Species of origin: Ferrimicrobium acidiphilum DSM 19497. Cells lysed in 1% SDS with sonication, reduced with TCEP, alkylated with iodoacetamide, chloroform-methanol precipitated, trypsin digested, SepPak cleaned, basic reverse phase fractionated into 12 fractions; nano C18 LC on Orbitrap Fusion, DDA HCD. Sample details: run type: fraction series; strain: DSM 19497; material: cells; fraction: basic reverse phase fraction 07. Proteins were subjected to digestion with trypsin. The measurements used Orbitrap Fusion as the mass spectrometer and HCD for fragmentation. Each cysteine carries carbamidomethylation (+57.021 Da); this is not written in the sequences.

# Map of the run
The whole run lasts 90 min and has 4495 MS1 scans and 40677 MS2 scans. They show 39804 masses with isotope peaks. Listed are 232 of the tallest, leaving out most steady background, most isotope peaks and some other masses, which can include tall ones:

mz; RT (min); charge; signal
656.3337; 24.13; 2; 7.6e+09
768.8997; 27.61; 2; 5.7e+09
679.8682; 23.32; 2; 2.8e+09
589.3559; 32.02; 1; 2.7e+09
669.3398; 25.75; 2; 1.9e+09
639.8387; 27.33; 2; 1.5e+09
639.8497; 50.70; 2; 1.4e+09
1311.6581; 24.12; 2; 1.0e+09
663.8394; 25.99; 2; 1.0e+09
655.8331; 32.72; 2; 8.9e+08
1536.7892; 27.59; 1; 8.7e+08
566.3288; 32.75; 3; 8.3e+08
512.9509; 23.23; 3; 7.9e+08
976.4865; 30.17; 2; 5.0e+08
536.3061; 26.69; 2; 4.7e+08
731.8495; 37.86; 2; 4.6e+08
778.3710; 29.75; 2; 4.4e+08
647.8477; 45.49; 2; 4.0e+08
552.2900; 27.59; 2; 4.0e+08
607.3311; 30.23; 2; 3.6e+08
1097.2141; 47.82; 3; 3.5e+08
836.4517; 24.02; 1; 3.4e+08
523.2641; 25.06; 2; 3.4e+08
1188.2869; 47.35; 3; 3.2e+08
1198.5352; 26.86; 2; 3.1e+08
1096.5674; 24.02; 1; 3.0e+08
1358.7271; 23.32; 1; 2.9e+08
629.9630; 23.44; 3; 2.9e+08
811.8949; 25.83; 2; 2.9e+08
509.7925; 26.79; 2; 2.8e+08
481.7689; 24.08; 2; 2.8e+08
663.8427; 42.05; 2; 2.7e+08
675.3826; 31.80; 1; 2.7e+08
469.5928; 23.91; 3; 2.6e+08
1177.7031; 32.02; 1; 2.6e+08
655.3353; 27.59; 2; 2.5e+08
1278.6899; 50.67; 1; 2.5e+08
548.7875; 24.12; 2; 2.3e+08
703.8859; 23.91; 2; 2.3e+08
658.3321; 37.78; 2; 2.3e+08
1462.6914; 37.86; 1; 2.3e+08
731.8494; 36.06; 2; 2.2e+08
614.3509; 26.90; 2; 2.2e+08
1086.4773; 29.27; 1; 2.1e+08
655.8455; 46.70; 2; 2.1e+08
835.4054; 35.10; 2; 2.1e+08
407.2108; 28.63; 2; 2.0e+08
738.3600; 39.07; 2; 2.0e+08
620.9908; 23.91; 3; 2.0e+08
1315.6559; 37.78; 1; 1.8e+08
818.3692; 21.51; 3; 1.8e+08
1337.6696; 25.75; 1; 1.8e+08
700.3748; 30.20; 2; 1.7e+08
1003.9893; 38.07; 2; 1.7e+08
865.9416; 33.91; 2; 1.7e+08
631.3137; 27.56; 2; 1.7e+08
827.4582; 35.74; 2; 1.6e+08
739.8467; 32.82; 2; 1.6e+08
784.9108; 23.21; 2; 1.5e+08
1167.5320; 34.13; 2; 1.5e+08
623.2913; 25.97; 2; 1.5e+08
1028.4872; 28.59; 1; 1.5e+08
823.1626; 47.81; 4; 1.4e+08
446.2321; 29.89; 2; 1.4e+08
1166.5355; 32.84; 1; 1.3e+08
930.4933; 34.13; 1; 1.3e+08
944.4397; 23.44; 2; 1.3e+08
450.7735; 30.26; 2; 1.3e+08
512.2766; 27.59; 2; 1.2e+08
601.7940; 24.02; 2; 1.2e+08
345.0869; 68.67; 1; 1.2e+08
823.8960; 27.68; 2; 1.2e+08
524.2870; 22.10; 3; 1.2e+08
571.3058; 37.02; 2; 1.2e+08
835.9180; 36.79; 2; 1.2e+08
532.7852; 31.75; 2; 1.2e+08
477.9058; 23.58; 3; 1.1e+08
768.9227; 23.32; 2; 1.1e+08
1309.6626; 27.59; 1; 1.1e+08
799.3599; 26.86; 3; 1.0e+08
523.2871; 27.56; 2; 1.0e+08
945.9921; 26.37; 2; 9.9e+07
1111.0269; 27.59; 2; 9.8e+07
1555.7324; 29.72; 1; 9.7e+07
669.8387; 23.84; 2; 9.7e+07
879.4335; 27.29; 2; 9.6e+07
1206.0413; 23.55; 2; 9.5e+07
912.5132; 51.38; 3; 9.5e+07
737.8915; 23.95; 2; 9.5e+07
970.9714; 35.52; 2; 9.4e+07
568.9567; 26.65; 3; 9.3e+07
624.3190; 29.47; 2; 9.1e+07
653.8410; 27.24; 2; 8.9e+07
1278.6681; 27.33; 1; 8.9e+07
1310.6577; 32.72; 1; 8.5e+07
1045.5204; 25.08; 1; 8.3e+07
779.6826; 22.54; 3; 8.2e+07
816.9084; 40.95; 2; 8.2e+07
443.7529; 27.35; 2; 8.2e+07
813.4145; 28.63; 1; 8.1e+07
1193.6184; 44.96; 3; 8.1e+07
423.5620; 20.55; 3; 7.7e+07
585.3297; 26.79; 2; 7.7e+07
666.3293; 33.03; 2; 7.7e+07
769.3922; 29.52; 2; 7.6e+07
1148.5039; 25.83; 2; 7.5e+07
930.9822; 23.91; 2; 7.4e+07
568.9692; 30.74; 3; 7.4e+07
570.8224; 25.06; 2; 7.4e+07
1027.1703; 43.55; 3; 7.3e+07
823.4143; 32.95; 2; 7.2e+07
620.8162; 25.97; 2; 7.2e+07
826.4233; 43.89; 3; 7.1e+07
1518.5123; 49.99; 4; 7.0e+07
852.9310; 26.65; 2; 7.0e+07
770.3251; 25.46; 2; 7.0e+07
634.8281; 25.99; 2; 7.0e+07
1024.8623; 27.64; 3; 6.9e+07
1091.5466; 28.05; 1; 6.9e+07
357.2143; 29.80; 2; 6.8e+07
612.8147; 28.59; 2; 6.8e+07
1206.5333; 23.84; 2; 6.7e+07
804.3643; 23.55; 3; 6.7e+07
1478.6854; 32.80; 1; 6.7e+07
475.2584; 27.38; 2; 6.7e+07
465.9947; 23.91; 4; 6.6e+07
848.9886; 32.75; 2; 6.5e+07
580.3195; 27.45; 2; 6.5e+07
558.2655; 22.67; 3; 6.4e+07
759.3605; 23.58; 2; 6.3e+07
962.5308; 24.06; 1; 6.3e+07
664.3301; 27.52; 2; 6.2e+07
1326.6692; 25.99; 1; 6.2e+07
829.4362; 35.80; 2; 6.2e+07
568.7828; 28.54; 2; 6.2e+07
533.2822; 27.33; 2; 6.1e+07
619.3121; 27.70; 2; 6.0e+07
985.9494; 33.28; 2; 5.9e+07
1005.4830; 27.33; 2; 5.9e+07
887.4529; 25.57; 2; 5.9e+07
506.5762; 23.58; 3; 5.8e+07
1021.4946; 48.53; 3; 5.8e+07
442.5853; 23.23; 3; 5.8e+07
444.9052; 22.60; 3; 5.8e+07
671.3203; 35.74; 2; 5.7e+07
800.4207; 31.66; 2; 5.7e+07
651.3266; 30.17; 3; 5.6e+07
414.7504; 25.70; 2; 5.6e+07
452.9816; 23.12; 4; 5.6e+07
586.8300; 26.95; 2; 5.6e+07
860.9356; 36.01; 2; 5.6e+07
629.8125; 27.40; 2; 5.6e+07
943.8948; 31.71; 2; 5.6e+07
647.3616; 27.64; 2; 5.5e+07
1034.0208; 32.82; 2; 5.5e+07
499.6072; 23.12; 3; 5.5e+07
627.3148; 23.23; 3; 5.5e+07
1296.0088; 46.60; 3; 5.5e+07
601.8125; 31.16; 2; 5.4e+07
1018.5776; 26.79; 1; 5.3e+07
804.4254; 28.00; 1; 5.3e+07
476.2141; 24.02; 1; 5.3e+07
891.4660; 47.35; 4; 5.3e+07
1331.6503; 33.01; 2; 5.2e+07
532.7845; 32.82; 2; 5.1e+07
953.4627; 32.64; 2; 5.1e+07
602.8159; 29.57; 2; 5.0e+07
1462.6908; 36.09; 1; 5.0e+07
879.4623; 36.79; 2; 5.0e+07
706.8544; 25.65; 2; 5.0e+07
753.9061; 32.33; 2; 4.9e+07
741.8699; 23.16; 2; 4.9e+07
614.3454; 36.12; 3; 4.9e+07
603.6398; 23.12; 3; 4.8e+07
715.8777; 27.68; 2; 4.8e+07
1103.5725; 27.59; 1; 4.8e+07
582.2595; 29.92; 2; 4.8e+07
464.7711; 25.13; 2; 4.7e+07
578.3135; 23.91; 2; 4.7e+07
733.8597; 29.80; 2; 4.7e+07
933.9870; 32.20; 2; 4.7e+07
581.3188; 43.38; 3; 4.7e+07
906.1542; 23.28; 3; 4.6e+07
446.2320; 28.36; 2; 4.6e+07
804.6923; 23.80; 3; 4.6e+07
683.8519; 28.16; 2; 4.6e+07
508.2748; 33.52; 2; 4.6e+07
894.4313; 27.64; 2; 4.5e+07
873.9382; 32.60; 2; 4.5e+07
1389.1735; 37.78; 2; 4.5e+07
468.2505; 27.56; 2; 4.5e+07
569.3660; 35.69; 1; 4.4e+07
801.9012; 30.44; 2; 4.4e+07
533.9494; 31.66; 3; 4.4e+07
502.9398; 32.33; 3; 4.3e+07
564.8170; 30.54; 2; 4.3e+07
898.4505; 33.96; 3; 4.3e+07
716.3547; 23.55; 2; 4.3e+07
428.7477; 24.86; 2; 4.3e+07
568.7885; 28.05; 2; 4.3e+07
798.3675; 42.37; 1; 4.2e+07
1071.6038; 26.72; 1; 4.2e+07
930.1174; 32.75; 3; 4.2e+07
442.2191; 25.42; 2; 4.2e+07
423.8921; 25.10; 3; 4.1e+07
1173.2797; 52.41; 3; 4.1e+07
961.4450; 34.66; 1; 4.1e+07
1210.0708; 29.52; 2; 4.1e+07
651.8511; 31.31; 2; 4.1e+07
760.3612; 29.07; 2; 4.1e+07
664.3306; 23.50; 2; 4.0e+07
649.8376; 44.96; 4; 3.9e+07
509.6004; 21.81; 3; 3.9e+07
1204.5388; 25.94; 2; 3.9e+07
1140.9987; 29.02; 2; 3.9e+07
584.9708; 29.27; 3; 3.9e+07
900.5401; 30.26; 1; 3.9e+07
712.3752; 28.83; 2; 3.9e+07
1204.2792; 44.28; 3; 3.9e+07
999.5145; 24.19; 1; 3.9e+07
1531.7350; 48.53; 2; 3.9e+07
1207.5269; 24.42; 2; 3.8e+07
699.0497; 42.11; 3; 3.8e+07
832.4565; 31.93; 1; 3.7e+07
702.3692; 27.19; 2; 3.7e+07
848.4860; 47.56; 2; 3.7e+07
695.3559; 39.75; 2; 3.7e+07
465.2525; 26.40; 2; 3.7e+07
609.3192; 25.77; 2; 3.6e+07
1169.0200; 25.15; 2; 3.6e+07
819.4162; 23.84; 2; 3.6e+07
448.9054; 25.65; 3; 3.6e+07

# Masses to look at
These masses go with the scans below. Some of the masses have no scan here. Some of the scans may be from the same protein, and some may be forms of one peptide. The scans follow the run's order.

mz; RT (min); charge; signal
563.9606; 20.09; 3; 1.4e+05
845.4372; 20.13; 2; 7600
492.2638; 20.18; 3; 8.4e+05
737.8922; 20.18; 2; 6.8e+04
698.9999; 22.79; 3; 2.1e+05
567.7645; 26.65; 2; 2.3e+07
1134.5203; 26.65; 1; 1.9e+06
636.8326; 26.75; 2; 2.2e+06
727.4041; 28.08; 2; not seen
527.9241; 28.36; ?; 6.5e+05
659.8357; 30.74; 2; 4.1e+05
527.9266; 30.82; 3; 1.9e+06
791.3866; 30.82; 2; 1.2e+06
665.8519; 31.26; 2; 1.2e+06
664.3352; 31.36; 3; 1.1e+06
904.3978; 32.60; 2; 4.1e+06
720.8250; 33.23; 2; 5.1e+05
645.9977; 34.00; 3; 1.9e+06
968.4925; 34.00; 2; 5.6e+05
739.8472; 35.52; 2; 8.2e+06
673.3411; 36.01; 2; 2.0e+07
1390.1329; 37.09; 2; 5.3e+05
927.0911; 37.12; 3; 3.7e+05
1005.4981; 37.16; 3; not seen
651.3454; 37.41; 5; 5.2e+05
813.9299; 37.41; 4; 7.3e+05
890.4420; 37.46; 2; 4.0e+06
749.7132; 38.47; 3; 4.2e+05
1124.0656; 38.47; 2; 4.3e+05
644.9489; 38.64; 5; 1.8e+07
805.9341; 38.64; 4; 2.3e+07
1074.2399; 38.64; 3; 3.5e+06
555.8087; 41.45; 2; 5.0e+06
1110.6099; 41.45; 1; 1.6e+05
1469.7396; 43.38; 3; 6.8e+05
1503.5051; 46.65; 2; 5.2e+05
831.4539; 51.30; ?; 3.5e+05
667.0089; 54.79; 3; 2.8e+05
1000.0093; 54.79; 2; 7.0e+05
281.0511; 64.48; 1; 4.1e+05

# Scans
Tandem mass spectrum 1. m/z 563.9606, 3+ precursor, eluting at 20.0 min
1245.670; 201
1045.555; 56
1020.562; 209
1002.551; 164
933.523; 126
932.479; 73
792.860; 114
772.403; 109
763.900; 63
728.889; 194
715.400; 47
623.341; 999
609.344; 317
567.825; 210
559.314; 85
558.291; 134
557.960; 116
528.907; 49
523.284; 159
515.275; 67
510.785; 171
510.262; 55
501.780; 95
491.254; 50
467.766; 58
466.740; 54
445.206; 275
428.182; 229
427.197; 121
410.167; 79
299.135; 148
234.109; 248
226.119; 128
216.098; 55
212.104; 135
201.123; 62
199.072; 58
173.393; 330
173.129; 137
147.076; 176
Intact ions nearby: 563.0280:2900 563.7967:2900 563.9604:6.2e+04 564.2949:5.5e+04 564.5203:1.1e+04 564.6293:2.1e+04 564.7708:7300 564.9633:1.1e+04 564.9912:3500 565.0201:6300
Ions assigned:
- y1 +Q, 147.076
- y2 +S, 234.109
- y4 +PN, 445.206
- b2 +SI, 201.123
- b9, 933.523
- b10 +S, 1020.562
- b10++, 510.785
- b11++ +P, 559.314
- b12 +Q, 1245.670
- b12++, 623.341
- b14++ +PN, 728.889
- b15++ +S, 772.403
- y2-H2O, 216.098
- y4-H2O, 427.197
- y4-NH3, 428.182
- b10-H2O, 1002.551
- b10-H2O++, 501.780
- b15-NH3++, 763.900
- a2, 173.129
- p-H2O+++, 557.960
- p-NH3+++, 558.291
- internal-PN, 212.104
- internal-PQ, 226.119
- internal-PNS, 299.135
Interpretation: SILHRPTGASPQPNSQ
Probability correct: 90%
Alternative assignments: none
Source protein: Spermatogenesis-associated protein 20-like TRX domain-containing protein (FEAC_24480, A0A0D8FU97)

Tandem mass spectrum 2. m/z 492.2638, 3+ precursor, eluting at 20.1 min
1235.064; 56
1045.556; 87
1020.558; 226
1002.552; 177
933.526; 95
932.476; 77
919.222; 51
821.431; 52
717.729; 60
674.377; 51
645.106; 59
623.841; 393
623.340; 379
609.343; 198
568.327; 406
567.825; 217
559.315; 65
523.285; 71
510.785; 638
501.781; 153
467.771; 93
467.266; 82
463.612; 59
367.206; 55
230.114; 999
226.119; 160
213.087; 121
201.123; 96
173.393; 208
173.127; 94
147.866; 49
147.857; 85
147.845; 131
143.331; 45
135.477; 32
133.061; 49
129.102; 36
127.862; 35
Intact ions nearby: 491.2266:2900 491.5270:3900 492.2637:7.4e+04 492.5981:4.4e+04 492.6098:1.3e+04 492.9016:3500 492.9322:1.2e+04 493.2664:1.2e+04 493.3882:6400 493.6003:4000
Relative to scan 1, this peptide measures about 215.09 Da lighter. Shared peaks include scan 1's b2, b9, b10, b10++, b11++ and b12++. Moved by the same mass: that scan's y4 to 230.114 (y2 here).
Ions assigned:
- y1 +N, 133.061
- y2 +P, 230.114
- b2 +SI, 201.123
- b9, 933.526
- b9++, 467.266
- b10 +S, 1020.558
- b10++, 510.785
- b11++ +P, 559.315
- b12++ +Q, 623.340
- y2-NH3, 213.087
- b10-H2O, 1002.552
- b10-H2O++, 501.781
- a2, 173.127
- internal-PQ, 226.119
- b9++ M+1, 467.771
- b12++ M+1, 623.841
Interpretation: SILHRPTGASPQPN
Probability correct: 90%
Alternative assignments: none
Source protein: Spermatogenesis-associated protein 20-like TRX domain-containing protein (FEAC_24480, A0A0D8FU97)

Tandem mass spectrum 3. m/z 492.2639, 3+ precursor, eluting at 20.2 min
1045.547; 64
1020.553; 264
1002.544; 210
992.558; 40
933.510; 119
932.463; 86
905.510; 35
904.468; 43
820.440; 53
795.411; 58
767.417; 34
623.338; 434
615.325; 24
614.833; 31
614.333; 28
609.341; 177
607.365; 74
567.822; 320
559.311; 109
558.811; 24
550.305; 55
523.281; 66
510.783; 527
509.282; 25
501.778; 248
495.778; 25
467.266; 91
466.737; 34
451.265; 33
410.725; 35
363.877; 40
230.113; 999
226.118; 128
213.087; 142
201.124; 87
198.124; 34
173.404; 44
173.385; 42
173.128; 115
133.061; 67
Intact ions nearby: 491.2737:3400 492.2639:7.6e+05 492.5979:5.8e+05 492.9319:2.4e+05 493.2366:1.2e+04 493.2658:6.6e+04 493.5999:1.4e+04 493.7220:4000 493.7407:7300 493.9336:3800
The same precursor as scan 2 and at about the same time. Recurring here: that scan's b2, b9++, b10, b10++, b11++, b12++, y1 and y2.
Ions assigned:
- y1 +N, 133.061
- y2 +P, 230.113
- b2 +SI, 201.124
- b4 +LH, 451.265
- b5 +R, 607.365
- b9++, 467.266
- b10 +S, 1020.553
- b10++, 510.783
- b11++ +P, 559.311
- b12++ +Q, 623.338
- y2-NH3, 213.087
- b10-H2O, 1002.544
- b10-H2O++, 501.778
- b11-H2O++, 550.305
- b12-H2O++, 614.333
- b12-NH3++, 614.833
- a2, 173.128
- a10, 992.558
- internal-PQ-CO, 198.124
- internal-PQ, 226.118
Interpretation: SILHRPTGASPQPN
Probability correct: 99%
Alternative assignments: none
Source protein: Spermatogenesis-associated protein 20-like TRX domain-containing protein (FEAC_24480, A0A0D8FU97)

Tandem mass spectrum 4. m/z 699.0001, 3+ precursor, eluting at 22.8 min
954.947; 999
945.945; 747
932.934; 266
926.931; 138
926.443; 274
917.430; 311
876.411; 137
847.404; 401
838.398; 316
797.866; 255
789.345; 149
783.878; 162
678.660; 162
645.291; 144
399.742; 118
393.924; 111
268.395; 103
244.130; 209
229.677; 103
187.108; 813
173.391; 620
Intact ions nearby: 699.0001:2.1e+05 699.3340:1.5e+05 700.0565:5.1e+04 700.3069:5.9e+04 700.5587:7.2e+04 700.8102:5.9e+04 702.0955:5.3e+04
Ions assigned:
- y2 +PA, 187.108
- y3 +G, 244.130
- b15++, 797.866
- b16++ +V, 847.404
- b18++ +GT, 926.443
- b19++ +G, 954.947
- b15-NH3++, 789.345
- b16-H2O++, 838.398
- b18-H2O++, 917.430
- b19-H2O++, 945.945
Interpretation: YNESGPHSLGVHSQTVGTGPA
Probability correct: 60%
Alternative assignments: something unlisted (confidence 40%)
Source protein: Putative lipoprotein YerB (yerB, A0A0D8FX20), if the peptide is right

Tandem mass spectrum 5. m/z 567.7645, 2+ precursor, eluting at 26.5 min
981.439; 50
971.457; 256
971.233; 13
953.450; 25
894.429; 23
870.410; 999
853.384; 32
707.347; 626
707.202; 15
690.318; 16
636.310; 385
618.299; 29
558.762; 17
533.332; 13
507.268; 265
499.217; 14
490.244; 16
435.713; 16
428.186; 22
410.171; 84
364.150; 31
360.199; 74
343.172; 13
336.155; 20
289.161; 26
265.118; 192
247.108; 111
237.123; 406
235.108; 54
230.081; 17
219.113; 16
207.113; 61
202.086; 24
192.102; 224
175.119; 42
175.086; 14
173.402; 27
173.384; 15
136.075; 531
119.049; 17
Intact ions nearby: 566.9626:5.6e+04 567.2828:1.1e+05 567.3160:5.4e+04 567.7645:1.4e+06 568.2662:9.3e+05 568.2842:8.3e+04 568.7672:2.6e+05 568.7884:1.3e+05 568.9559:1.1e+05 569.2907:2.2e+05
Ions assigned:
- y1 +R, 175.119
- y2 +N, 289.161
- y3 +A, 360.199
- y4 +F, 507.268
- y5 +E, 636.310
- y6 +A, 707.347
- y7 +Y, 870.410
- y7++, 435.713
- y8 +T, 971.457
- b2 +YT, 265.118
- b3 +Y, 428.186
- b4 +A, 499.217
- y3-NH3, 343.172
- y4-NH3, 490.244
- y5-H2O, 618.299
- y6-NH3, 690.318
- y7-NH3, 853.384
- y8-H2O, 953.450
- b2-H2O, 247.108
- b3-H2O, 410.171
- a2, 237.123
- p-H2O++, 558.762
- internal-YA-CO, 207.113
- internal-FA, 219.113
- internal-YA, 235.108
- internal-TYA, 336.155
- internal-YAE, 364.150
- immonium Y, 136.075
Interpretation: YTYAEFANR
Probability correct: 99%
Alternative assignments: none
Source protein: Long-chain-fatty-acid--CoA ligase (FEAC_00250, A0A0D8FY06)

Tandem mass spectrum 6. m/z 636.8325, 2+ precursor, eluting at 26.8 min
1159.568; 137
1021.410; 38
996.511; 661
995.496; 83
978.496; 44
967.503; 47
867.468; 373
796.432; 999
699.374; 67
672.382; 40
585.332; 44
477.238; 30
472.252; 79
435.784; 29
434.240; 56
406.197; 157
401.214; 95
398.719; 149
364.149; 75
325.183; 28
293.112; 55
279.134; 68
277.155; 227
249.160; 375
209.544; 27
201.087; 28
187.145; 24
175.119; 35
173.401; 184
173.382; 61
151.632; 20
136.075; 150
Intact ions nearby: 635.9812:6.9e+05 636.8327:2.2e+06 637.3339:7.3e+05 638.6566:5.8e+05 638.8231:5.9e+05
Ions assigned:
- y1 +R, 175.119
- y3 +PE, 401.214
- y4 +A, 472.252
- y5 +L, 585.332
- y6 +N, 699.374
- y7 +P, 796.432
- y7++, 398.719
- y8 +A, 867.468
- y8++, 434.240
- y9 +E, 996.511
- y10 +Y, 1159.568
- b2 +IY, 277.155
- b3 +E, 406.197
- b4 +A, 477.238
- y9-H2O, 978.496
- a2, 249.160
- internal-EA, 201.087
- internal-YE, 293.112
- internal-YEA, 364.149
- immonium Y, 136.075
Interpretation: IYEAPNLAPER
Probability correct: 99%
Alternative assignments: none
Source protein: Phosphoenolpyruvate carboxykinase [GTP] (pckG, A0A0D8FW99)

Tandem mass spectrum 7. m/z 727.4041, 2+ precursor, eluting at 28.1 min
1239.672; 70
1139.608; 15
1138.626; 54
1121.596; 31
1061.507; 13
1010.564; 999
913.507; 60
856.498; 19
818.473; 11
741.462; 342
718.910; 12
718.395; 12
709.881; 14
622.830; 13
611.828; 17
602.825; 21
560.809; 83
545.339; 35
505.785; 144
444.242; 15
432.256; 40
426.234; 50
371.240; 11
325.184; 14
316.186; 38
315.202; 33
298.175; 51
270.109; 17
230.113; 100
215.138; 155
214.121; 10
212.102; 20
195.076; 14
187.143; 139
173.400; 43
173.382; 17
Ions assigned:
- y4, 432.256
- y5 +I, 545.339
- y7 +PV, 741.462
- y7++, 371.240
- y8 +D, 856.498
- y9 +G, 913.507
- y10 +P, 1010.564
- y10++, 505.785
- y11 +Q, 1138.626
- y12 +T, 1239.672
- b2 +TL, 215.138
- b3 +T, 316.186
- b4 +Q, 444.242
- y11-NH3, 1121.596
- y11-H2O++, 560.809
- y12-NH3++, 611.828
- b3-H2O, 298.175
- b4-H2O, 426.234
- a2, 187.143
- p-H2O++, 718.395
- internal-TQ-H2O, 212.102
- internal-TQ, 230.113
- internal-PGD, 270.109
Interpretation: TLTQPGDPVIVSAR
Probability correct: 99%
Alternative assignments: none
Source protein: L-allo-threonine aldolase (ltaA, A0A0D8FWA9)

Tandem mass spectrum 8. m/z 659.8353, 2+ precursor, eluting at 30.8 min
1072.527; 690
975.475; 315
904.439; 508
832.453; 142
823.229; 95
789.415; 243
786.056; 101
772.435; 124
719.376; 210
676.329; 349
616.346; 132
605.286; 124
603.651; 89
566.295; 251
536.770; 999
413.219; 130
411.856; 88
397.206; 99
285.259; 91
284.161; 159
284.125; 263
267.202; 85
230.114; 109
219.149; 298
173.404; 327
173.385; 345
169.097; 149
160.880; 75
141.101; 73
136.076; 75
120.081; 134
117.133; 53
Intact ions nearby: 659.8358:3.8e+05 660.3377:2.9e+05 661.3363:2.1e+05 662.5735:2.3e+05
Ions assigned:
- y5, 605.286
- y6 +A, 676.329
- y7 +L, 789.415
- y8 +D, 904.439
- y9 +A, 975.475
- y10 +P, 1072.527
- y10++, 536.770
- a2, 219.149
- internal-PA-CO, 141.101
- internal-PA, 169.097
- internal-PAD, 284.125
- immonium F, 120.081
Interpretation: FVPADLAETAER
Probability correct: 99%
Alternative assignments: none
Source protein: Long-chain-fatty-acid--CoA ligase (FEAC_00250, A0A0D8FY06)

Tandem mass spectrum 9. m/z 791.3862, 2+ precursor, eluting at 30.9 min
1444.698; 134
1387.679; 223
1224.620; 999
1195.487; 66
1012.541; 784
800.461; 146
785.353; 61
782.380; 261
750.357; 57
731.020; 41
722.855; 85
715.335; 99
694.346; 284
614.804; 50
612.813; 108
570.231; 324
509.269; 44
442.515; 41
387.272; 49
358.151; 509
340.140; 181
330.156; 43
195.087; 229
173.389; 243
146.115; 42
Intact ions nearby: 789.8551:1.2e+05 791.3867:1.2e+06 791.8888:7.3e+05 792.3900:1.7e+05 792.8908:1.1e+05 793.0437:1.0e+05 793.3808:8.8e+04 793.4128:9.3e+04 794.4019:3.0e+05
Ions assigned:
- y3 +LVR, 387.272
- y7, 800.461
- y9 +PD, 1012.541
- y11 +PD, 1224.620
- y11++, 612.813
- y12 +Y, 1387.679
- y12++, 694.346
- y13 +G, 1444.698
- y13++, 722.855
- b2 +HG, 195.087
- b3 +Y, 358.151
- b5 +PD, 570.231
- b3-H2O, 340.140
- a3, 330.156
- p-H2O++, 782.380
Interpretation: HGYPDPDQVADLVR
Probability correct: 90%
Alternative assignments: none
Source protein: L-allo-threonine aldolase (ltaA, A0A0D8FWA9)

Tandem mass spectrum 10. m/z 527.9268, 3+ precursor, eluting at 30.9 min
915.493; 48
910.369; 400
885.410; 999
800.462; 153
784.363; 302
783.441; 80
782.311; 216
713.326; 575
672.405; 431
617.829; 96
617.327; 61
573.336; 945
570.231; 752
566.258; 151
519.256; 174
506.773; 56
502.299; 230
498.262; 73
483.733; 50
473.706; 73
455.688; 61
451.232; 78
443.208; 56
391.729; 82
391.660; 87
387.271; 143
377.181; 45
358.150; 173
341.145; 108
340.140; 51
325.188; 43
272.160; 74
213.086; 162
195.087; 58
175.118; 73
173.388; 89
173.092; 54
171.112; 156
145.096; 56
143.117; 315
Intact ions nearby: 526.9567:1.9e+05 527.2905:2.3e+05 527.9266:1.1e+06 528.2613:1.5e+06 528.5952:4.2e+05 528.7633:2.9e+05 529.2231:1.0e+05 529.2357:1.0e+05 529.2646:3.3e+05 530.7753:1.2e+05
Same neutral mass as scan 9, at another charge and at about the same time. Shared peaks include that scan's b2, b3, b5, y3 and y7.
Ions assigned:
- y1 +R, 175.118
- y3 +LV, 387.271
- y4 +D, 502.299
- y5 +A, 573.336
- y6 +V, 672.405
- y7 +Q, 800.462
- y8 +D, 915.493
- y9++ +P, 506.773
- b2 +HG, 195.087
- b3 +Y, 358.150
- b5 +PD, 570.231
- b7 +PD, 782.311
- b7++, 391.660
- b8 +Q, 910.369
- b8++, 455.688
- y7-NH3, 783.441
- y7-H2O++, 391.729
- y9-NH3++, 498.262
- b3-H2O, 340.140
- internal-PD, 213.086
- internal-PDQ, 341.145
Interpretation: HGYPDPDQVADLVR
Probability correct: 99%
Alternative assignments: none
Source protein: L-allo-threonine aldolase (ltaA, A0A0D8FWA9)
Probably co-isolated: AVTAFDFER (2+), giving b2 171.112, b3 272.160, y3 451.232, y4 566.258, y5 713.326, y6 784.363, y7 885.410

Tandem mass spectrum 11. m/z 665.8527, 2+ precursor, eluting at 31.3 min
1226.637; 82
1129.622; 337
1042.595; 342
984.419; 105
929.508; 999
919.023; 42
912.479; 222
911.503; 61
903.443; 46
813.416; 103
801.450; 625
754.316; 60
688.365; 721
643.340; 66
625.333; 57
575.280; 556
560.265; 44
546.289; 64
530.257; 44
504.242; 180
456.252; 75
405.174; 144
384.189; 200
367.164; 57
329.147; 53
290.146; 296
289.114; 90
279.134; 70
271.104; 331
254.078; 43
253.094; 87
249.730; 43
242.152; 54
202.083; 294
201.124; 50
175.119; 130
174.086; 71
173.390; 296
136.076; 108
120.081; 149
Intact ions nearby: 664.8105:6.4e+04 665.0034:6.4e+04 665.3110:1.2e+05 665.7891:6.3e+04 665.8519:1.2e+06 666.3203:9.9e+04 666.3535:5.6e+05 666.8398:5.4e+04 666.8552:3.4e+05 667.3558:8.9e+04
Ions assigned:
- y1 +R, 175.119
- y2 +D, 290.146
- y3 +D, 405.174
- y4 +V, 504.242
- y5 +A, 575.280
- y6 +L, 688.365
- y7 +L, 801.450
- y8 +Q, 929.508
- y9 +I, 1042.595
- y10 +S, 1129.622
- b2 +NS, 202.083
- b3 +S, 289.114
- b5 +IQ, 530.257
- b6 +L, 643.340
- y8-H2O, 911.503
- y8-NH3, 912.479
- y8-H2O++, 456.252
- b3-H2O, 271.104
- b4-H2O, 384.189
- b6-H2O, 625.333
- a2, 174.086
- internal-SI, 201.124
- internal-IQ, 242.152
Interpretation: NSSIQLLAVDDR
Probability correct: 99%
Alternative assignments: none
Source protein: L-allo-threonine aldolase (ltaA, A0A0D8FWA9)

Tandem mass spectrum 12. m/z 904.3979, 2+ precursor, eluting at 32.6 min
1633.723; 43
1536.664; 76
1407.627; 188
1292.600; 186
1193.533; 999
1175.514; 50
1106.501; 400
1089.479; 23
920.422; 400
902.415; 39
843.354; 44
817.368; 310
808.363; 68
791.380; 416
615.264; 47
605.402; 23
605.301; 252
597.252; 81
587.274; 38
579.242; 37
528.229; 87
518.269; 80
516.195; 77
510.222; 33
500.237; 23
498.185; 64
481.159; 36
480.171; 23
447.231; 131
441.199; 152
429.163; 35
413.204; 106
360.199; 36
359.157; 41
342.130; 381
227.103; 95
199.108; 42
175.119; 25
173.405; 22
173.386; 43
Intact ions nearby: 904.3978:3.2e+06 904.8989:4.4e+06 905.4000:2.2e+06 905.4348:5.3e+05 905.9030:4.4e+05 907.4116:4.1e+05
Ions assigned:
- y1 +R, 175.119
- y3 +AN, 360.199
- y4 +S, 447.231
- y5 +A, 518.269
- y6 +S, 605.301
- y7 +W, 791.380
- y8 +E, 920.422
- y9 +W, 1106.501
- y10 +S, 1193.533
- y11 +V, 1292.600
- y12 +D, 1407.627
- y13 +E, 1536.664
- y14 +P, 1633.723
- y14++, 817.368
- b5, 516.195
- b6 +V, 615.264
- y8-H2O, 902.415
- y9-NH3, 1089.479
- y10-H2O, 1175.514
- y14-H2O++, 808.363
- b5-H2O, 498.185
- b6-H2O, 597.252
- internal-PE-CO, 199.108
- internal-PE, 227.103
- internal-PED, 342.130
- internal-SPED, 429.163
- internal-PEDV, 441.199
- internal-PEDVS, 528.229
Interpretation: SSPEDVSWEWSASANR
Probability correct: 99%
Alternative assignments: none
Source protein: Putative lipoprotein YerB (yerB, A0A0D8FX20)

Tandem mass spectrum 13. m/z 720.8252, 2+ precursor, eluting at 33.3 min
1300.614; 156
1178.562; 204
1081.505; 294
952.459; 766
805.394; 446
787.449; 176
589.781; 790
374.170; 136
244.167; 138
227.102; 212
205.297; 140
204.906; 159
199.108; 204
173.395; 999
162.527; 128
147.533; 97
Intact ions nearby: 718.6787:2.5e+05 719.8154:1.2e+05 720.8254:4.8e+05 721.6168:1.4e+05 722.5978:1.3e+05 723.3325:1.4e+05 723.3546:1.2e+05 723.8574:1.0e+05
Ions assigned:
- y2 +PK, 244.167
- y8, 805.394
- y9 +F, 952.459
- y10 +E, 1081.505
- y11 +P, 1178.562
- y11++, 589.781
Interpretation: FDPEFGGFGN(deam)QPK
Probability correct: 40%
Alternative assignments: FDPEFGGFGNQ(deam)PK (confidence 40%); something unlisted (confidence 20%)
Source protein: Spermatogenesis-associated protein 20-like TRX domain-containing protein (FEAC_24480, A0A0D8FU97)

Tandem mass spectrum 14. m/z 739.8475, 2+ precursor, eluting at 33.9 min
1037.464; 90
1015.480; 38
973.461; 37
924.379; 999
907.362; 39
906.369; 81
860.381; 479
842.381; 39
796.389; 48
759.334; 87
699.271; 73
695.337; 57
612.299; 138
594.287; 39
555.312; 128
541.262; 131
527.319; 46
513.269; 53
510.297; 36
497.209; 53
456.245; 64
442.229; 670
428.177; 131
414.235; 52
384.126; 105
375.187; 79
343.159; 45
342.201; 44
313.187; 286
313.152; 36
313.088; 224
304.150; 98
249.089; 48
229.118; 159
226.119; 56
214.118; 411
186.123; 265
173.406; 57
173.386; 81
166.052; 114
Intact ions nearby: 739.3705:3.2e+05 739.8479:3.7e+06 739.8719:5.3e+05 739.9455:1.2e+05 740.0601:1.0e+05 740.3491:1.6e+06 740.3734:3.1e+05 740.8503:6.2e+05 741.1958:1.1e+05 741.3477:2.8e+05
Ions assigned: nothing assigned
Interpretation: unidentified

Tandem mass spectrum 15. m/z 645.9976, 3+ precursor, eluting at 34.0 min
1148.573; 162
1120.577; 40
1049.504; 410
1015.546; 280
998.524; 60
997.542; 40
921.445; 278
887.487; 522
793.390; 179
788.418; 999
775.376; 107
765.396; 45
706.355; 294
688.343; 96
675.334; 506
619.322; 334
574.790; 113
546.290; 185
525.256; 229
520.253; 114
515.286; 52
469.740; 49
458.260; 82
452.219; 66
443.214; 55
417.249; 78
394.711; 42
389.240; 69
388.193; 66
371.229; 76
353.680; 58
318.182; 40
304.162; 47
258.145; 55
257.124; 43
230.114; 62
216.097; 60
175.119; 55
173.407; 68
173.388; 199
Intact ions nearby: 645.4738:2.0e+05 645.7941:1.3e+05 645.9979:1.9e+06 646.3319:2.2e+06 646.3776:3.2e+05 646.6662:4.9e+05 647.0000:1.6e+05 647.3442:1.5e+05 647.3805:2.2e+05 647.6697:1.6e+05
Ions assigned:
- y1 +R, 175.119
- y2 +E, 304.162
- y3 +L, 417.249
- y4 +E, 546.290
- y5 +E, 675.334
- y6 +L, 788.418
- y6++, 394.711
- y7 +V, 887.487
- y8 +Q, 1015.546
- b4, 520.253
- b5 +V, 619.322
- b6 +S, 706.355
- b6++, 353.680
- b7 +S, 793.390
- b8 +Q, 921.445
- b9 +Q, 1049.504
- b9++, 525.256
- b10 +V, 1148.573
- b10++, 574.790
- y8-H2O, 997.542
- y8-NH3, 998.524
- b6-H2O, 688.343
- b7-H2O, 775.376
- b7-H2O++, 388.193
- b8-H2O++, 452.219
- a7, 765.396
- a10, 1120.577
- internal-SQ, 216.097
- internal-QQ, 257.124
Interpretation: RFSEVSSQQVLEELER
Probability correct: 99%
Alternative assignments: none
Source protein: Acetophenone carboxylase gamma subunit (apc3, A0A0D8FV97)

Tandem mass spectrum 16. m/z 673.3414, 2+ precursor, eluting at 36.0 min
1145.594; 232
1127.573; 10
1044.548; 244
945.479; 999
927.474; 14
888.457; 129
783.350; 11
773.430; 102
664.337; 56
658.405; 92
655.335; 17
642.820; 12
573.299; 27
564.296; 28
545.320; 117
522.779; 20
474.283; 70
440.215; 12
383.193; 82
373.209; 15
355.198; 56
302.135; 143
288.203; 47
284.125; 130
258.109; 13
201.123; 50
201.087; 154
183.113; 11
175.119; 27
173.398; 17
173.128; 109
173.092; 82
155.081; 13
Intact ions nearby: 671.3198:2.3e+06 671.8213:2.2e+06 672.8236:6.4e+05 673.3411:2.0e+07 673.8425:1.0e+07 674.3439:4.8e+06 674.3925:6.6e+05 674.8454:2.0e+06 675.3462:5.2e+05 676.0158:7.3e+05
Ions assigned:
- y1 +R, 175.119
- y2 +L, 288.203
- y3 +W, 474.283
- y4 +A, 545.320
- y5 +I, 658.405
- y6 +D, 773.430
- y7 +D, 888.457
- y8 +G, 945.479
- y9 +V, 1044.548
- y9++, 522.779
- y10 +T, 1145.594
- y10++, 573.299
- b2 +AE, 201.087
- b3 +T, 302.135
- y8-H2O, 927.474
- y10-H2O++, 564.296
- b3-H2O, 284.125
- b4-H2O, 383.193
- b5-H2O, 440.215
- b8-H2O, 783.350
- a2, 173.092
- p-H2O++, 664.337
- internal-TV-CO, 173.128
- internal-TV-H2O, 183.113
- internal-TV, 201.123
Interpretation: AETVGDDIAWLR
Probability correct: 99%
Alternative assignments: none
Source protein: Phosphoenolpyruvate carboxykinase [GTP] (pckG, A0A0D8FW99)

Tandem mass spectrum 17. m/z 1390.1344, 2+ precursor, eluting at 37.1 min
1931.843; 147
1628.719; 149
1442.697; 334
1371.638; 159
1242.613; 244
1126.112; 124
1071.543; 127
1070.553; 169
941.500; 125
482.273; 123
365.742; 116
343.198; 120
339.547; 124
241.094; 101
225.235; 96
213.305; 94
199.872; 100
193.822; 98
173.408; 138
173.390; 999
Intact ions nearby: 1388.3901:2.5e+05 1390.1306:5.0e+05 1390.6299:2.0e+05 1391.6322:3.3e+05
Ions assigned:
- y9, 941.500
- y10 +E, 1070.553
- y12 +GD, 1242.613
- y13 +E, 1371.638
- y14 +A, 1442.697
- y16 +AD, 1628.719
- y19 +STD, 1931.843
Interpretation: LENGLYASSTDADAEGDEGGYYLLGAK
Probability correct: 90%
Alternative assignments: none
Source protein: Spermatogenesis-associated protein 20-like TRX domain-containing protein (FEAC_24480, A0A0D8FU97)

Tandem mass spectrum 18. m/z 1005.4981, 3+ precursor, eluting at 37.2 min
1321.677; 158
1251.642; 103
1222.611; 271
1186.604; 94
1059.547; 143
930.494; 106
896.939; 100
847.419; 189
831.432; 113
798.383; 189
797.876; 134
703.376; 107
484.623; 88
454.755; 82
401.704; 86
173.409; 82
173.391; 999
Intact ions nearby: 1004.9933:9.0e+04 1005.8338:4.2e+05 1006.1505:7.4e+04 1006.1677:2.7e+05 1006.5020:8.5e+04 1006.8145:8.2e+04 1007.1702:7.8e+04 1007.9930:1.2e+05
Ions assigned:
- y7, 703.376
- y8 +Q, 831.432
- y9 +V, 930.494
- y10 +E, 1059.547
- y11 +Y, 1222.611
- y12 +V, 1321.677
- b17++, 797.876
- b18++ +V, 847.419
- b19++ +V, 896.939
- b17++ M+1, 798.383
Interpretation: VGN(deam)DPGARPQSGLSAADVVYEVQAEGGITR
Probability correct: 25%
Alternative assignments: VGNDPGARPQ(deam)SGLSAADVVYEVQAEGGITR (confidence 25%); something unlisted (confidence 50%)
Source protein: Putative lipoprotein YerB (yerB, A0A0D8FX20), if the peptide is right

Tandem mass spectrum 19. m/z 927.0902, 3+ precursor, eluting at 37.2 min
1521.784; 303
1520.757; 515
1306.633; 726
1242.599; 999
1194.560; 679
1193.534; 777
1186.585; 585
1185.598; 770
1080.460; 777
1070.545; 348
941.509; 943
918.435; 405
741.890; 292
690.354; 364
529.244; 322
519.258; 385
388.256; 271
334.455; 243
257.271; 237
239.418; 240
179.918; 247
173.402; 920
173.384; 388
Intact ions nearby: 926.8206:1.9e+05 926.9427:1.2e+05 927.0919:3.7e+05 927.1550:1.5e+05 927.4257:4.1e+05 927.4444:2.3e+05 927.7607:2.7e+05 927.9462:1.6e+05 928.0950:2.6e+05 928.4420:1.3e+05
Same neutral mass as scan 17, in a different charge state and at about the same time. The peaks in common include that scan's y9, y10 and y12.
Ions assigned:
- y4, 388.256
- y9, 941.509
- y10 +E, 1070.545
- y11 +D, 1185.598
- y12 +G, 1242.599
- b6, 690.354
- b9-NH3, 918.435
Interpretation: LENGLYASSTDADAEGDEGGYYLLGAK
Probability correct: 60%
Alternative assignments: something unlisted (confidence 40%)
Source protein: Spermatogenesis-associated protein 20-like TRX domain-containing protein (FEAC_24480, A0A0D8FU97), if the peptide is right

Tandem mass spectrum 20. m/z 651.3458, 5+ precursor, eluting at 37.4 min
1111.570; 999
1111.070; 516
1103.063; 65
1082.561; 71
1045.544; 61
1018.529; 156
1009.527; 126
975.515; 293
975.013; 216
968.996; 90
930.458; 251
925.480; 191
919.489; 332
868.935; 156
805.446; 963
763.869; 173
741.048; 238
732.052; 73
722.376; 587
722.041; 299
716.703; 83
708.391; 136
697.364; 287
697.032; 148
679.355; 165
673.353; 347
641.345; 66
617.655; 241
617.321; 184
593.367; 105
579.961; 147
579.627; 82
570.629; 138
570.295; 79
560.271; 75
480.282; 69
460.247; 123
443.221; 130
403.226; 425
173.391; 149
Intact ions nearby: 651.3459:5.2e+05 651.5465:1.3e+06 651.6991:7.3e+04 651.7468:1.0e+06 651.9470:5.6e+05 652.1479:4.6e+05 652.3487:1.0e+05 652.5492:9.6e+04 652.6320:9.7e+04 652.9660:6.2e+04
Ions assigned:
- y4, 480.282
- y5 +I, 593.367
- y6 +D, 708.391
- y7 +P, 805.446
- y7++, 403.226
- y8 +N, 919.489
- y8++, 460.247
- b12++, 763.869
- b14++ +PI, 868.935
- b14+++, 579.627
- b15++ +L, 925.480
- b15+++, 617.321
- b16++ +V, 975.013
- b17++ +S, 1018.529
- b17+++, 679.355
- b19++ +AG, 1082.561
- b19+++, 722.041
- b20++ +G, 1111.070
- b20+++, 741.048
- b17-H2O++, 1009.527
- b18-NH3++, 1045.544
- internal-PDIYA, 560.271
- b14+++ M+1, 579.961
- b15+++ M+1, 617.655
- b19+++ M+1, 722.376
- b16++ M+1, 975.515
- b20++ M+1, 1111.570
Interpretation: W(diox)VDWHVVHQLGHPILVSAGGINPDIYAVK
Probability correct: 25%
Alternative assignments: WVDW(diox)HVVHQLGHPILVSAGGINPDIYAVK (confidence 10%); something unlisted (confidence 65%)
Source protein: Putative lipoprotein YerB (yerB, A0A0D8FX20), if the peptide is right

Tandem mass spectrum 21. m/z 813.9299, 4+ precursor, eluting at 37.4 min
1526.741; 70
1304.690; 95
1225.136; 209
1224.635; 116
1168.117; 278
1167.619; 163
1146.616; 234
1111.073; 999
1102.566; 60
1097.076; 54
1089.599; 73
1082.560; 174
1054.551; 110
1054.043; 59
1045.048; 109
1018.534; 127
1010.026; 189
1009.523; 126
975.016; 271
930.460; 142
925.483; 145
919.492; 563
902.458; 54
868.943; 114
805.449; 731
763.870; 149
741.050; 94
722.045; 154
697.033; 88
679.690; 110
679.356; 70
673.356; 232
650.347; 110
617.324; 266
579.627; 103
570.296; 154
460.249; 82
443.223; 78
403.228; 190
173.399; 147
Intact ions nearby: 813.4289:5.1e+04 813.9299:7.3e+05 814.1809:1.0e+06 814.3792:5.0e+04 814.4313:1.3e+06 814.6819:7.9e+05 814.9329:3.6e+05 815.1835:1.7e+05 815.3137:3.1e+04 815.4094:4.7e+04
Ions assigned:
- y7, 805.449
- y7++, 403.228
- y8 +N, 919.492
- y8++, 460.249
- y10 +GI, 1089.599
- y11 +G, 1146.616
- y13 +SA, 1304.690
- b12, 1526.741
- b12++, 763.870
- b14++ +PI, 868.943
- b14+++, 579.627
- b15++ +L, 925.483
- b15+++, 617.324
- b16++ +V, 975.016
- b16+++, 650.347
- b17++ +S, 1018.534
- b17+++, 679.356
- b18++ +A, 1054.043
- b19++ +G, 1082.560
- b19+++, 722.045
- b20++ +G, 1111.073
- b20+++, 741.050
- b21++ +I, 1167.619
- b22++ +N, 1224.635
- y8-NH3, 902.458
- b17-H2O++, 1009.523
- b17-NH3++, 1010.026
- b18-H2O++, 1045.048
- b20-NH3++, 1102.566
- b17+++ M+1, 679.690
- b18++ M+1, 1054.551
- b21++ M+1, 1168.117
- b22++ M+1, 1225.136
Interpretation: W(diox)VDWHVVHQLGHPILVSAGGINPDIYAVK
Probability correct: 25%
Alternative assignments: WVDW(diox)HVVHQLGHPILVSAGGINPDIYAVK (confidence 15%); something unlisted (confidence 60%)
Source protein: Putative lipoprotein YerB (yerB, A0A0D8FX20), if the peptide is right

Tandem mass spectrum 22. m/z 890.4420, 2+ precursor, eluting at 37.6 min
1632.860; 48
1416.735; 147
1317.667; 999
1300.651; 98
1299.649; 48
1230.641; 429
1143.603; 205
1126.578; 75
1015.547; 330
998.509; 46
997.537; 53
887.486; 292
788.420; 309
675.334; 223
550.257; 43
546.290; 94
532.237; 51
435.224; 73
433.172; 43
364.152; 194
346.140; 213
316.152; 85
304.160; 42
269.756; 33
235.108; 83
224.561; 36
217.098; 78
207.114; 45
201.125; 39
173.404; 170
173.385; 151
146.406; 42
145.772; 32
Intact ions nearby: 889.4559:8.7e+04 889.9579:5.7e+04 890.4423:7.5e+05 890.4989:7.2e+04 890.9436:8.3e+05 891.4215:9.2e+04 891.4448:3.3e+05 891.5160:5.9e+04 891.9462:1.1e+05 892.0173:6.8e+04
Relative to scan 15, the neutral mass is about 156.10 Da lighter. Shared peaks include scan 15's y2, y4, y5, y6, y7 and y8. Moved by the same mass: that scan's b4 to 364.152 (b3 here), b6 to 550.257 (b5 here).
Ions assigned:
- y2 +ER, 304.160
- y4 +EL, 546.290
- y5 +E, 675.334
- y6 +L, 788.420
- y7 +V, 887.486
- y8 +Q, 1015.547
- y9 +Q, 1143.603
- y10 +S, 1230.641
- y11 +S, 1317.667
- y12 +V, 1416.735
- b2 +FS, 235.108
- b3 +E, 364.152
- b5 +VS, 550.257
- y8-H2O, 997.537
- y8-NH3, 998.509
- y9-NH3, 1126.578
- y11-H2O, 1299.649
- y11-NH3, 1300.651
- b2-H2O, 217.098
- b3-H2O, 346.140
- b5-H2O, 532.237
- a2, 207.114
- internal-SEV, 316.152
Interpretation: FSEVSSQQVLEELER
Probability correct: 99%
Alternative assignments: none
Source protein: Acetophenone carboxylase gamma subunit (apc3, A0A0D8FV97)

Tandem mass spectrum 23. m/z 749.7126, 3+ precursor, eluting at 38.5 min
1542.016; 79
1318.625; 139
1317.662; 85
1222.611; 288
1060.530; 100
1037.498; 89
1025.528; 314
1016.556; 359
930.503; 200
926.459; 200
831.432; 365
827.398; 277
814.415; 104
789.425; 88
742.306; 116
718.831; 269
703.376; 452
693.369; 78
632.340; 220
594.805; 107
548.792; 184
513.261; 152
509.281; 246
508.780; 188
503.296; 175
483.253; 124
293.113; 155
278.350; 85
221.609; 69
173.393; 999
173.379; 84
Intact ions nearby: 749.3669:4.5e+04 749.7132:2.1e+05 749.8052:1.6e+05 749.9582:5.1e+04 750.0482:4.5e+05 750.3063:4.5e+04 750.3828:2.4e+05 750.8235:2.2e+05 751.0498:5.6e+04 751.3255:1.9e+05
Ions assigned:
- y5, 503.296
- y6 +E, 632.340
- y7 +A, 703.376
- y8 +Q, 831.432
- y9 +V, 930.503
- y11 +YE, 1222.611
- b5, 483.253
- b9, 827.398
- b10 +V, 926.459
- b11 +V, 1025.528
- y8-NH3, 814.415
- internal-YE, 293.113
Interpretation: PQSGLSAADVVYEVQAEGGITR
Probability correct: 90%
Alternative assignments: none
Source protein: Putative lipoprotein YerB (yerB, A0A0D8FX20)

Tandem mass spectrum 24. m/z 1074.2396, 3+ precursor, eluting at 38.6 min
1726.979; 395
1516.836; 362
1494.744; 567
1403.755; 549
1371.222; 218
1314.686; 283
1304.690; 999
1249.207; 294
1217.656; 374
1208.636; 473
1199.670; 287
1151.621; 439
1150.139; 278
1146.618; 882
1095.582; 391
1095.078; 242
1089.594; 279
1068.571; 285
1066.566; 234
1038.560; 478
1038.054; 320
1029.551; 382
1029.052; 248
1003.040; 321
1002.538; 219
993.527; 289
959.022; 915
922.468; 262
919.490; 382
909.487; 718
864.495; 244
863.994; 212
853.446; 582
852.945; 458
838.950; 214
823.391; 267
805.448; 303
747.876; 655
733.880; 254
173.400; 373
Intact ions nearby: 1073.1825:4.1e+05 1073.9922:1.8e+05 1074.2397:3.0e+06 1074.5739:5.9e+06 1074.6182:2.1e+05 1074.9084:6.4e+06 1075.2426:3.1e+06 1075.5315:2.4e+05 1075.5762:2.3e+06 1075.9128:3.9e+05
Ions assigned:
- y7, 805.448
- y8 +N, 919.490
- y10 +GI, 1089.594
- y11 +G, 1146.618
- y12 +A, 1217.656
- y13 +S, 1304.690
- y14 +V, 1403.755
- y15 +L, 1516.836
- y17 +PI, 1726.979
- y17++, 863.994
- y22++, 1150.139
- y23++ +V, 1199.670
- y24++ +V, 1249.207
- b6, 823.391
- b7 +V, 922.468
- b12, 1494.744
- b12++, 747.876
- b14++ +PI, 852.945
- b15++ +L, 909.487
- b16++ +V, 959.022
- b17++ +S, 1002.538
- b18++ +A, 1038.054
- b19++ +G, 1066.566
- b20++ +G, 1095.078
- b21++ +I, 1151.621
- b22++ +N, 1208.636
- b24++ +PD, 1314.686
- b25++ +I, 1371.222
- b17-H2O++, 993.527
- b18-H2O++, 1029.052
- b18-NH3++, 1029.551
- p-NH3+++, 1068.571
- b14++ M+1, 853.446
- y17++ M+1, 864.495
- b17++ M+1, 1003.040
- b18++ M+1, 1038.560
- b20++ M+1, 1095.582
Interpretation: WVDWHVVHQLGHPILVSAGGINPDIYAVK
Probability correct: 99%
Alternative assignments: none
Source protein: Putative lipoprotein YerB (yerB, A0A0D8FX20)

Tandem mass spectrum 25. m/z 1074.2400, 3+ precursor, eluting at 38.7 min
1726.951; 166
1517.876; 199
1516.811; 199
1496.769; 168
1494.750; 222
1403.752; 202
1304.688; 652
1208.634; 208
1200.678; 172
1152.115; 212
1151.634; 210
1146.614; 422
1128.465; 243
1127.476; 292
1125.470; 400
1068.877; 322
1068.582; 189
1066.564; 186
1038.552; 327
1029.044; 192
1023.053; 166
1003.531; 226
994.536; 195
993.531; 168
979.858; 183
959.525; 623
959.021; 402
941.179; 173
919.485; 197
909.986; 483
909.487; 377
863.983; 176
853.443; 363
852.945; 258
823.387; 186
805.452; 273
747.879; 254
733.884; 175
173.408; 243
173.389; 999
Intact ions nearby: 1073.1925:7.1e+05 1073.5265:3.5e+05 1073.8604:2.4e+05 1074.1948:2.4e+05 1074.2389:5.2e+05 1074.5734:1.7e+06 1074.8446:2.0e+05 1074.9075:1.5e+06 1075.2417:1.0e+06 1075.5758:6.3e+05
Same precursor as scan 24 and at about the same time. Recurring here: scan 24's y7, y8, y11, y13, y14, y15, y17 and y17++.
Ions assigned:
- y7, 805.452
- y8 +N, 919.485
- y11 +GGI, 1146.614
- y13 +SA, 1304.688
- y14 +V, 1403.752
- y15 +L, 1516.811
- y17 +PI, 1726.951
- y17++, 863.983
- b6, 823.387
- b12, 1494.750
- b12++, 747.879
- b14++ +PI, 852.945
- b15++ +L, 909.487
- b16++ +V, 959.021
- b19++ +SAG, 1066.564
- b21++ +GI, 1151.634
- b22++ +N, 1208.634
- b17-H2O++, 993.531
- b18-H2O++, 1029.044
- p-NH3+++, 1068.582
- b14++ M+1, 853.443
- b15++ M+1, 909.986
- b16++ M+1, 959.525
Interpretation: WVDWHVVHQLGHPILVSAGGINPDIYAVK
Probability correct: 90%
Alternative assignments: none
Source protein: Putative lipoprotein YerB (yerB, A0A0D8FX20)

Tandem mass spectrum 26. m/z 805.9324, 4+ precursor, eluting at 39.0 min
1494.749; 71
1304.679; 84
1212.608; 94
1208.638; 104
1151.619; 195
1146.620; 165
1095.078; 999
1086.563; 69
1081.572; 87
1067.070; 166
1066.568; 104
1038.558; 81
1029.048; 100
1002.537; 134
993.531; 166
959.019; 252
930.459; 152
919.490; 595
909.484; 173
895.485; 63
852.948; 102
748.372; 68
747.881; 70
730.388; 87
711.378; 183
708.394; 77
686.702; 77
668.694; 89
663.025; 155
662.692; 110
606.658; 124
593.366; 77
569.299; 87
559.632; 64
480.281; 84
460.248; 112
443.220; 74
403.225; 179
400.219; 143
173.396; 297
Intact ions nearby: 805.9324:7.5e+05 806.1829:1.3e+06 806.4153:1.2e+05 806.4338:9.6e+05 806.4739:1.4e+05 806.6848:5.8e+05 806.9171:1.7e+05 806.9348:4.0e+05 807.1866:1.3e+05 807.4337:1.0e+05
The same neutral mass as scan 25, at another charge and at about the same time. The peaks in common include that scan's b15++, b16++, b19++, b21++, b22++, y8, y11 and y13.
Ions assigned:
- y4, 480.281
- y5 +I, 593.366
- y6 +D, 708.394
- y7++ +P, 403.225
- y8 +N, 919.490
- y8++, 460.248
- y11 +GGI, 1146.620
- y13 +SA, 1304.679
- b12, 1494.749
- b12++, 747.881
- b14++ +PI, 852.948
- b15++ +L, 909.484
- b15+++, 606.658
- b16++ +V, 959.019
- b17++ +S, 1002.537
- b17+++, 668.694
- b19++ +AG, 1066.568
- b19+++, 711.378
- b20++ +G, 1095.078
- b20+++, 730.388
- b21++ +I, 1151.619
- b22++ +N, 1208.638
- b17-H2O++, 993.531
- b18-H2O++, 1029.048
- b20-NH3++, 1086.563
- b19++ M+1, 1067.070
Interpretation: WVDWHVVHQLGHPILVSAGGINPDIYAVK
Probability correct: 90%
Alternative assignments: none
Source protein: Putative lipoprotein YerB (yerB, A0A0D8FX20)

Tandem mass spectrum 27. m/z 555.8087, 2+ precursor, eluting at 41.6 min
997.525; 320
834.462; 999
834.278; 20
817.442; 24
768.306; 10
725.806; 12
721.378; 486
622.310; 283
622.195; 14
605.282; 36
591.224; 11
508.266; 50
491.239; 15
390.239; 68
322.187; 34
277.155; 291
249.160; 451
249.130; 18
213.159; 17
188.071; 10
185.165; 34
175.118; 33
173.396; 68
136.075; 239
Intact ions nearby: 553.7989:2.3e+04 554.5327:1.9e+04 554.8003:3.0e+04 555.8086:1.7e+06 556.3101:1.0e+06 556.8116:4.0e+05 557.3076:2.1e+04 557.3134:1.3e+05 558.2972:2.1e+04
Ions assigned:
- y1 +R, 175.118
- y2 +F, 322.187
- y3 +W, 508.266
- y4 +N, 622.310
- y5 +V, 721.378
- y6 +L, 834.462
- y7 +Y, 997.525
- b2 +IY, 277.155
- b3 +L, 390.239
- y3-NH3, 491.239
- y4-NH3, 605.282
- y6-NH3, 817.442
- a2, 249.160
- internal-LV-CO, 185.165
- internal-LV, 213.159
- immonium Y, 136.075
Interpretation: IYLVNWFR
Probability correct: 99%
Alternative assignments: none
Source protein: Phosphoenolpyruvate carboxykinase [GTP] (pckG, A0A0D8FW99)

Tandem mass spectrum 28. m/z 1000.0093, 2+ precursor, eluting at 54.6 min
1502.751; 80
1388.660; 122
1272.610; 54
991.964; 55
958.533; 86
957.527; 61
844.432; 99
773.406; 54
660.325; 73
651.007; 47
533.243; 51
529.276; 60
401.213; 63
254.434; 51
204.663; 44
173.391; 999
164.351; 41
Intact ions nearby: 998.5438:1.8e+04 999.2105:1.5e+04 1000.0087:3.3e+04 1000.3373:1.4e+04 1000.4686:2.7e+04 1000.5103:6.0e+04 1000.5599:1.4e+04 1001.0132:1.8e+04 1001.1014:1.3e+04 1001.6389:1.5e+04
Ions assigned:
- y3 +PER, 401.213
- y4 +Q, 529.276
- y5 +M, 660.325
- y6 +L, 773.406
- y7 +A, 844.432
- y8 +I, 957.527
Interpretation: VVNWLDEWIALMQPER
Probability correct: 90%
Alternative assignments: none
Source protein: Phosphoenolpyruvate carboxykinase [GTP] (pckG, A0A0D8FW99)

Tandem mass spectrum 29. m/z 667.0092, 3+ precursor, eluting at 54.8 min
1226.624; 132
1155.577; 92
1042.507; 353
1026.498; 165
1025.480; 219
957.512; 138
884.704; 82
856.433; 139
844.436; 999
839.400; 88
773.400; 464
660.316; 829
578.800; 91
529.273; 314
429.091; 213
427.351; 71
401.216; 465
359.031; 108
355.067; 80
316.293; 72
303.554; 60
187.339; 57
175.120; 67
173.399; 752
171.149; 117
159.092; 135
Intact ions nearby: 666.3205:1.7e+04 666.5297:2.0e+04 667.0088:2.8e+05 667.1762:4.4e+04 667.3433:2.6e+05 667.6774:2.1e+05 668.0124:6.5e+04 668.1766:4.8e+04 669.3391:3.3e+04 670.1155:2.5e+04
Same neutral mass as scan 28, at another charge and at about the same time. Recurring here: scan 28's y3, y4, y5, y6 and y7.
Ions assigned:
- y1 +R, 175.120
- y3 +PE, 401.216
- y4 +Q, 529.273
- y5 +M, 660.316
- y6 +L, 773.400
- y7 +A, 844.436
- b8, 1042.507
- b9 +I, 1155.577
- b10 +A, 1226.624
- b7-NH3, 839.400
- b8-NH3, 1025.480
- a2, 171.149
- immonium W, 159.092
Interpretation: VVNWLDEWIALMQPER
Probability correct: 99%
Alternative assignments: none
Source protein: Phosphoenolpyruvate carboxykinase [GTP] (pckG, A0A0D8FW99)

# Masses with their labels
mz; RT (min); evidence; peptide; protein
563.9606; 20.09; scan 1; SILHRPTGASPQPNSQ; Spermatogenesis-associated protein 20-like TRX domain-containing protein (A0A0D8FU97)
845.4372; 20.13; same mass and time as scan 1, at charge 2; SILHRPTGASPQPNSQ; Spermatogenesis-associated protein 20-like TRX domain-containing protein (A0A0D8FU97)
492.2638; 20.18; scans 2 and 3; SILHRPTGASPQPN; Spermatogenesis-associated protein 20-like TRX domain-containing protein (A0A0D8FU97)
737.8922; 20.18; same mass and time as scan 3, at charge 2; SILHRPTGASPQPN; Spermatogenesis-associated protein 20-like TRX domain-containing protein (A0A0D8FU97)
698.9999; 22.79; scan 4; YNESGPHSLGVHSQTVGTGPA (uncertain); yerB, if the peptide is right
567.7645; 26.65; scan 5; YTYAEFANR; Long-chain-fatty-acid--CoA ligase (A0A0D8FY06)
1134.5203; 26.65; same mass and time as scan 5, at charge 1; YTYAEFANR; Long-chain-fatty-acid--CoA ligase (A0A0D8FY06)
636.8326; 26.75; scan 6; IYEAPNLAPER; pckG
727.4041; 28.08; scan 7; TLTQPGDPVIVSAR; ltaA
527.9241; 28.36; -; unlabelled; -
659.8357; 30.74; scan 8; FVPADLAETAER; Long-chain-fatty-acid--CoA ligase (A0A0D8FY06)
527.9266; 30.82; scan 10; HGYPDPDQVADLVR; ltaA
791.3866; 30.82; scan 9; HGYPDPDQVADLVR; ltaA
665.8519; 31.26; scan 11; NSSIQLLAVDDR; ltaA
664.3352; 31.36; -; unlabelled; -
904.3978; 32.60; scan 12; SSPEDVSWEWSASANR; yerB
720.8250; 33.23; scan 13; FDPEFGGFGN(deam)QPK (site uncertain); Spermatogenesis-associated protein 20-like TRX domain-containing protein (A0A0D8FU97)
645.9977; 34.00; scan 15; RFSEVSSQQVLEELER; apc3
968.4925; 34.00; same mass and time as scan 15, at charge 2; RFSEVSSQQVLEELER; apc3
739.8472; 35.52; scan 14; unlabelled; -
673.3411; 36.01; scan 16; AETVGDDIAWLR; pckG
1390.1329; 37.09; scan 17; LENGLYASSTDADAEGDEGGYYLLGAK; Spermatogenesis-associated protein 20-like TRX domain-containing protein (A0A0D8FU97)
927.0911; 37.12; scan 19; LENGLYASSTDADAEGDEGGYYLLGAK (uncertain); Spermatogenesis-associated protein 20-like TRX domain-containing protein (A0A0D8FU97), if the peptide is right
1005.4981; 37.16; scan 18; VGN(deam)DPGARPQSGLSAADVVYEVQAEGGITR (only a guess); yerB, if the peptide is right
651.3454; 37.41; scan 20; W(diox)VDWHVVHQLGHPILVSAGGINPDIYAVK (only a guess); yerB, if the peptide is right
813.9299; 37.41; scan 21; W(diox)VDWHVVHQLGHPILVSAGGINPDIYAVK (only a guess); yerB, if the peptide is right
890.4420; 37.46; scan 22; FSEVSSQQVLEELER; apc3
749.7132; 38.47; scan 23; PQSGLSAADVVYEVQAEGGITR; yerB
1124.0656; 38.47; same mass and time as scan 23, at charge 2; PQSGLSAADVVYEVQAEGGITR; yerB
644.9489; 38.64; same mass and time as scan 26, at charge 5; WVDWHVVHQLGHPILVSAGGINPDIYAVK; yerB
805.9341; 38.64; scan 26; WVDWHVVHQLGHPILVSAGGINPDIYAVK; yerB
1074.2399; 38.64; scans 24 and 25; WVDWHVVHQLGHPILVSAGGINPDIYAVK; yerB
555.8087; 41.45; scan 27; IYLVNWFR; pckG
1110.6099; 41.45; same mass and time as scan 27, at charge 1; IYLVNWFR; pckG
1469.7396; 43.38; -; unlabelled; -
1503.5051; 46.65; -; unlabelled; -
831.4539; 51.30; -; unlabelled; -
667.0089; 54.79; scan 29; VVNWLDEWIALMQPER; pckG
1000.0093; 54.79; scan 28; VVNWLDEWIALMQPER; pckG
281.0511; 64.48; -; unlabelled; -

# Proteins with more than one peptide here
- Scans 1, 2, 3, 13 and 17: 4 peptides of Spermatogenesis-associated protein 20-like TRX domain-containing protein (FEAC_24480, A0A0D8FU97). These scans cover residues 201-213, 317-343 and 372-387 of its 666 residues. Scan 19 may belong here too.
- Scans 5 and 8: 2 peptides of Long-chain-fatty-acid--CoA ligase (FEAC_00250, A0A0D8FY06). These scans cover residues 36-44 and 112-123 of its 527 residues.
- Scans 6, 16, 27, 28 and 29: 4 peptides of Phosphoenolpyruvate carboxykinase [GTP] (pckG, A0A0D8FW99). These scans cover residues 8-23, 279-290, 380-390 and 478-485 of its 591 residues.
- Scans 7, 9, 10 and 11: 3 peptides of L-allo-threonine aldolase (ltaA, A0A0D8FWA9). These scans cover residues 68-81 and 95-120 of its 335 residues.
- Scans 12, 23, 24, 25 and 26: 3 peptides of Putative lipoprotein YerB (yerB, A0A0D8FX20). These scans cover residues 108-129, 150-178 and 250-265 of its 376 residues. Scans 4, 18, 20 and 21 may belong here too.
- Scans 15 and 22: 2 peptides of Acetophenone carboxylase gamma subunit (apc3, A0A0D8FV97). These scans cover residues 499-514 of its 683 residues.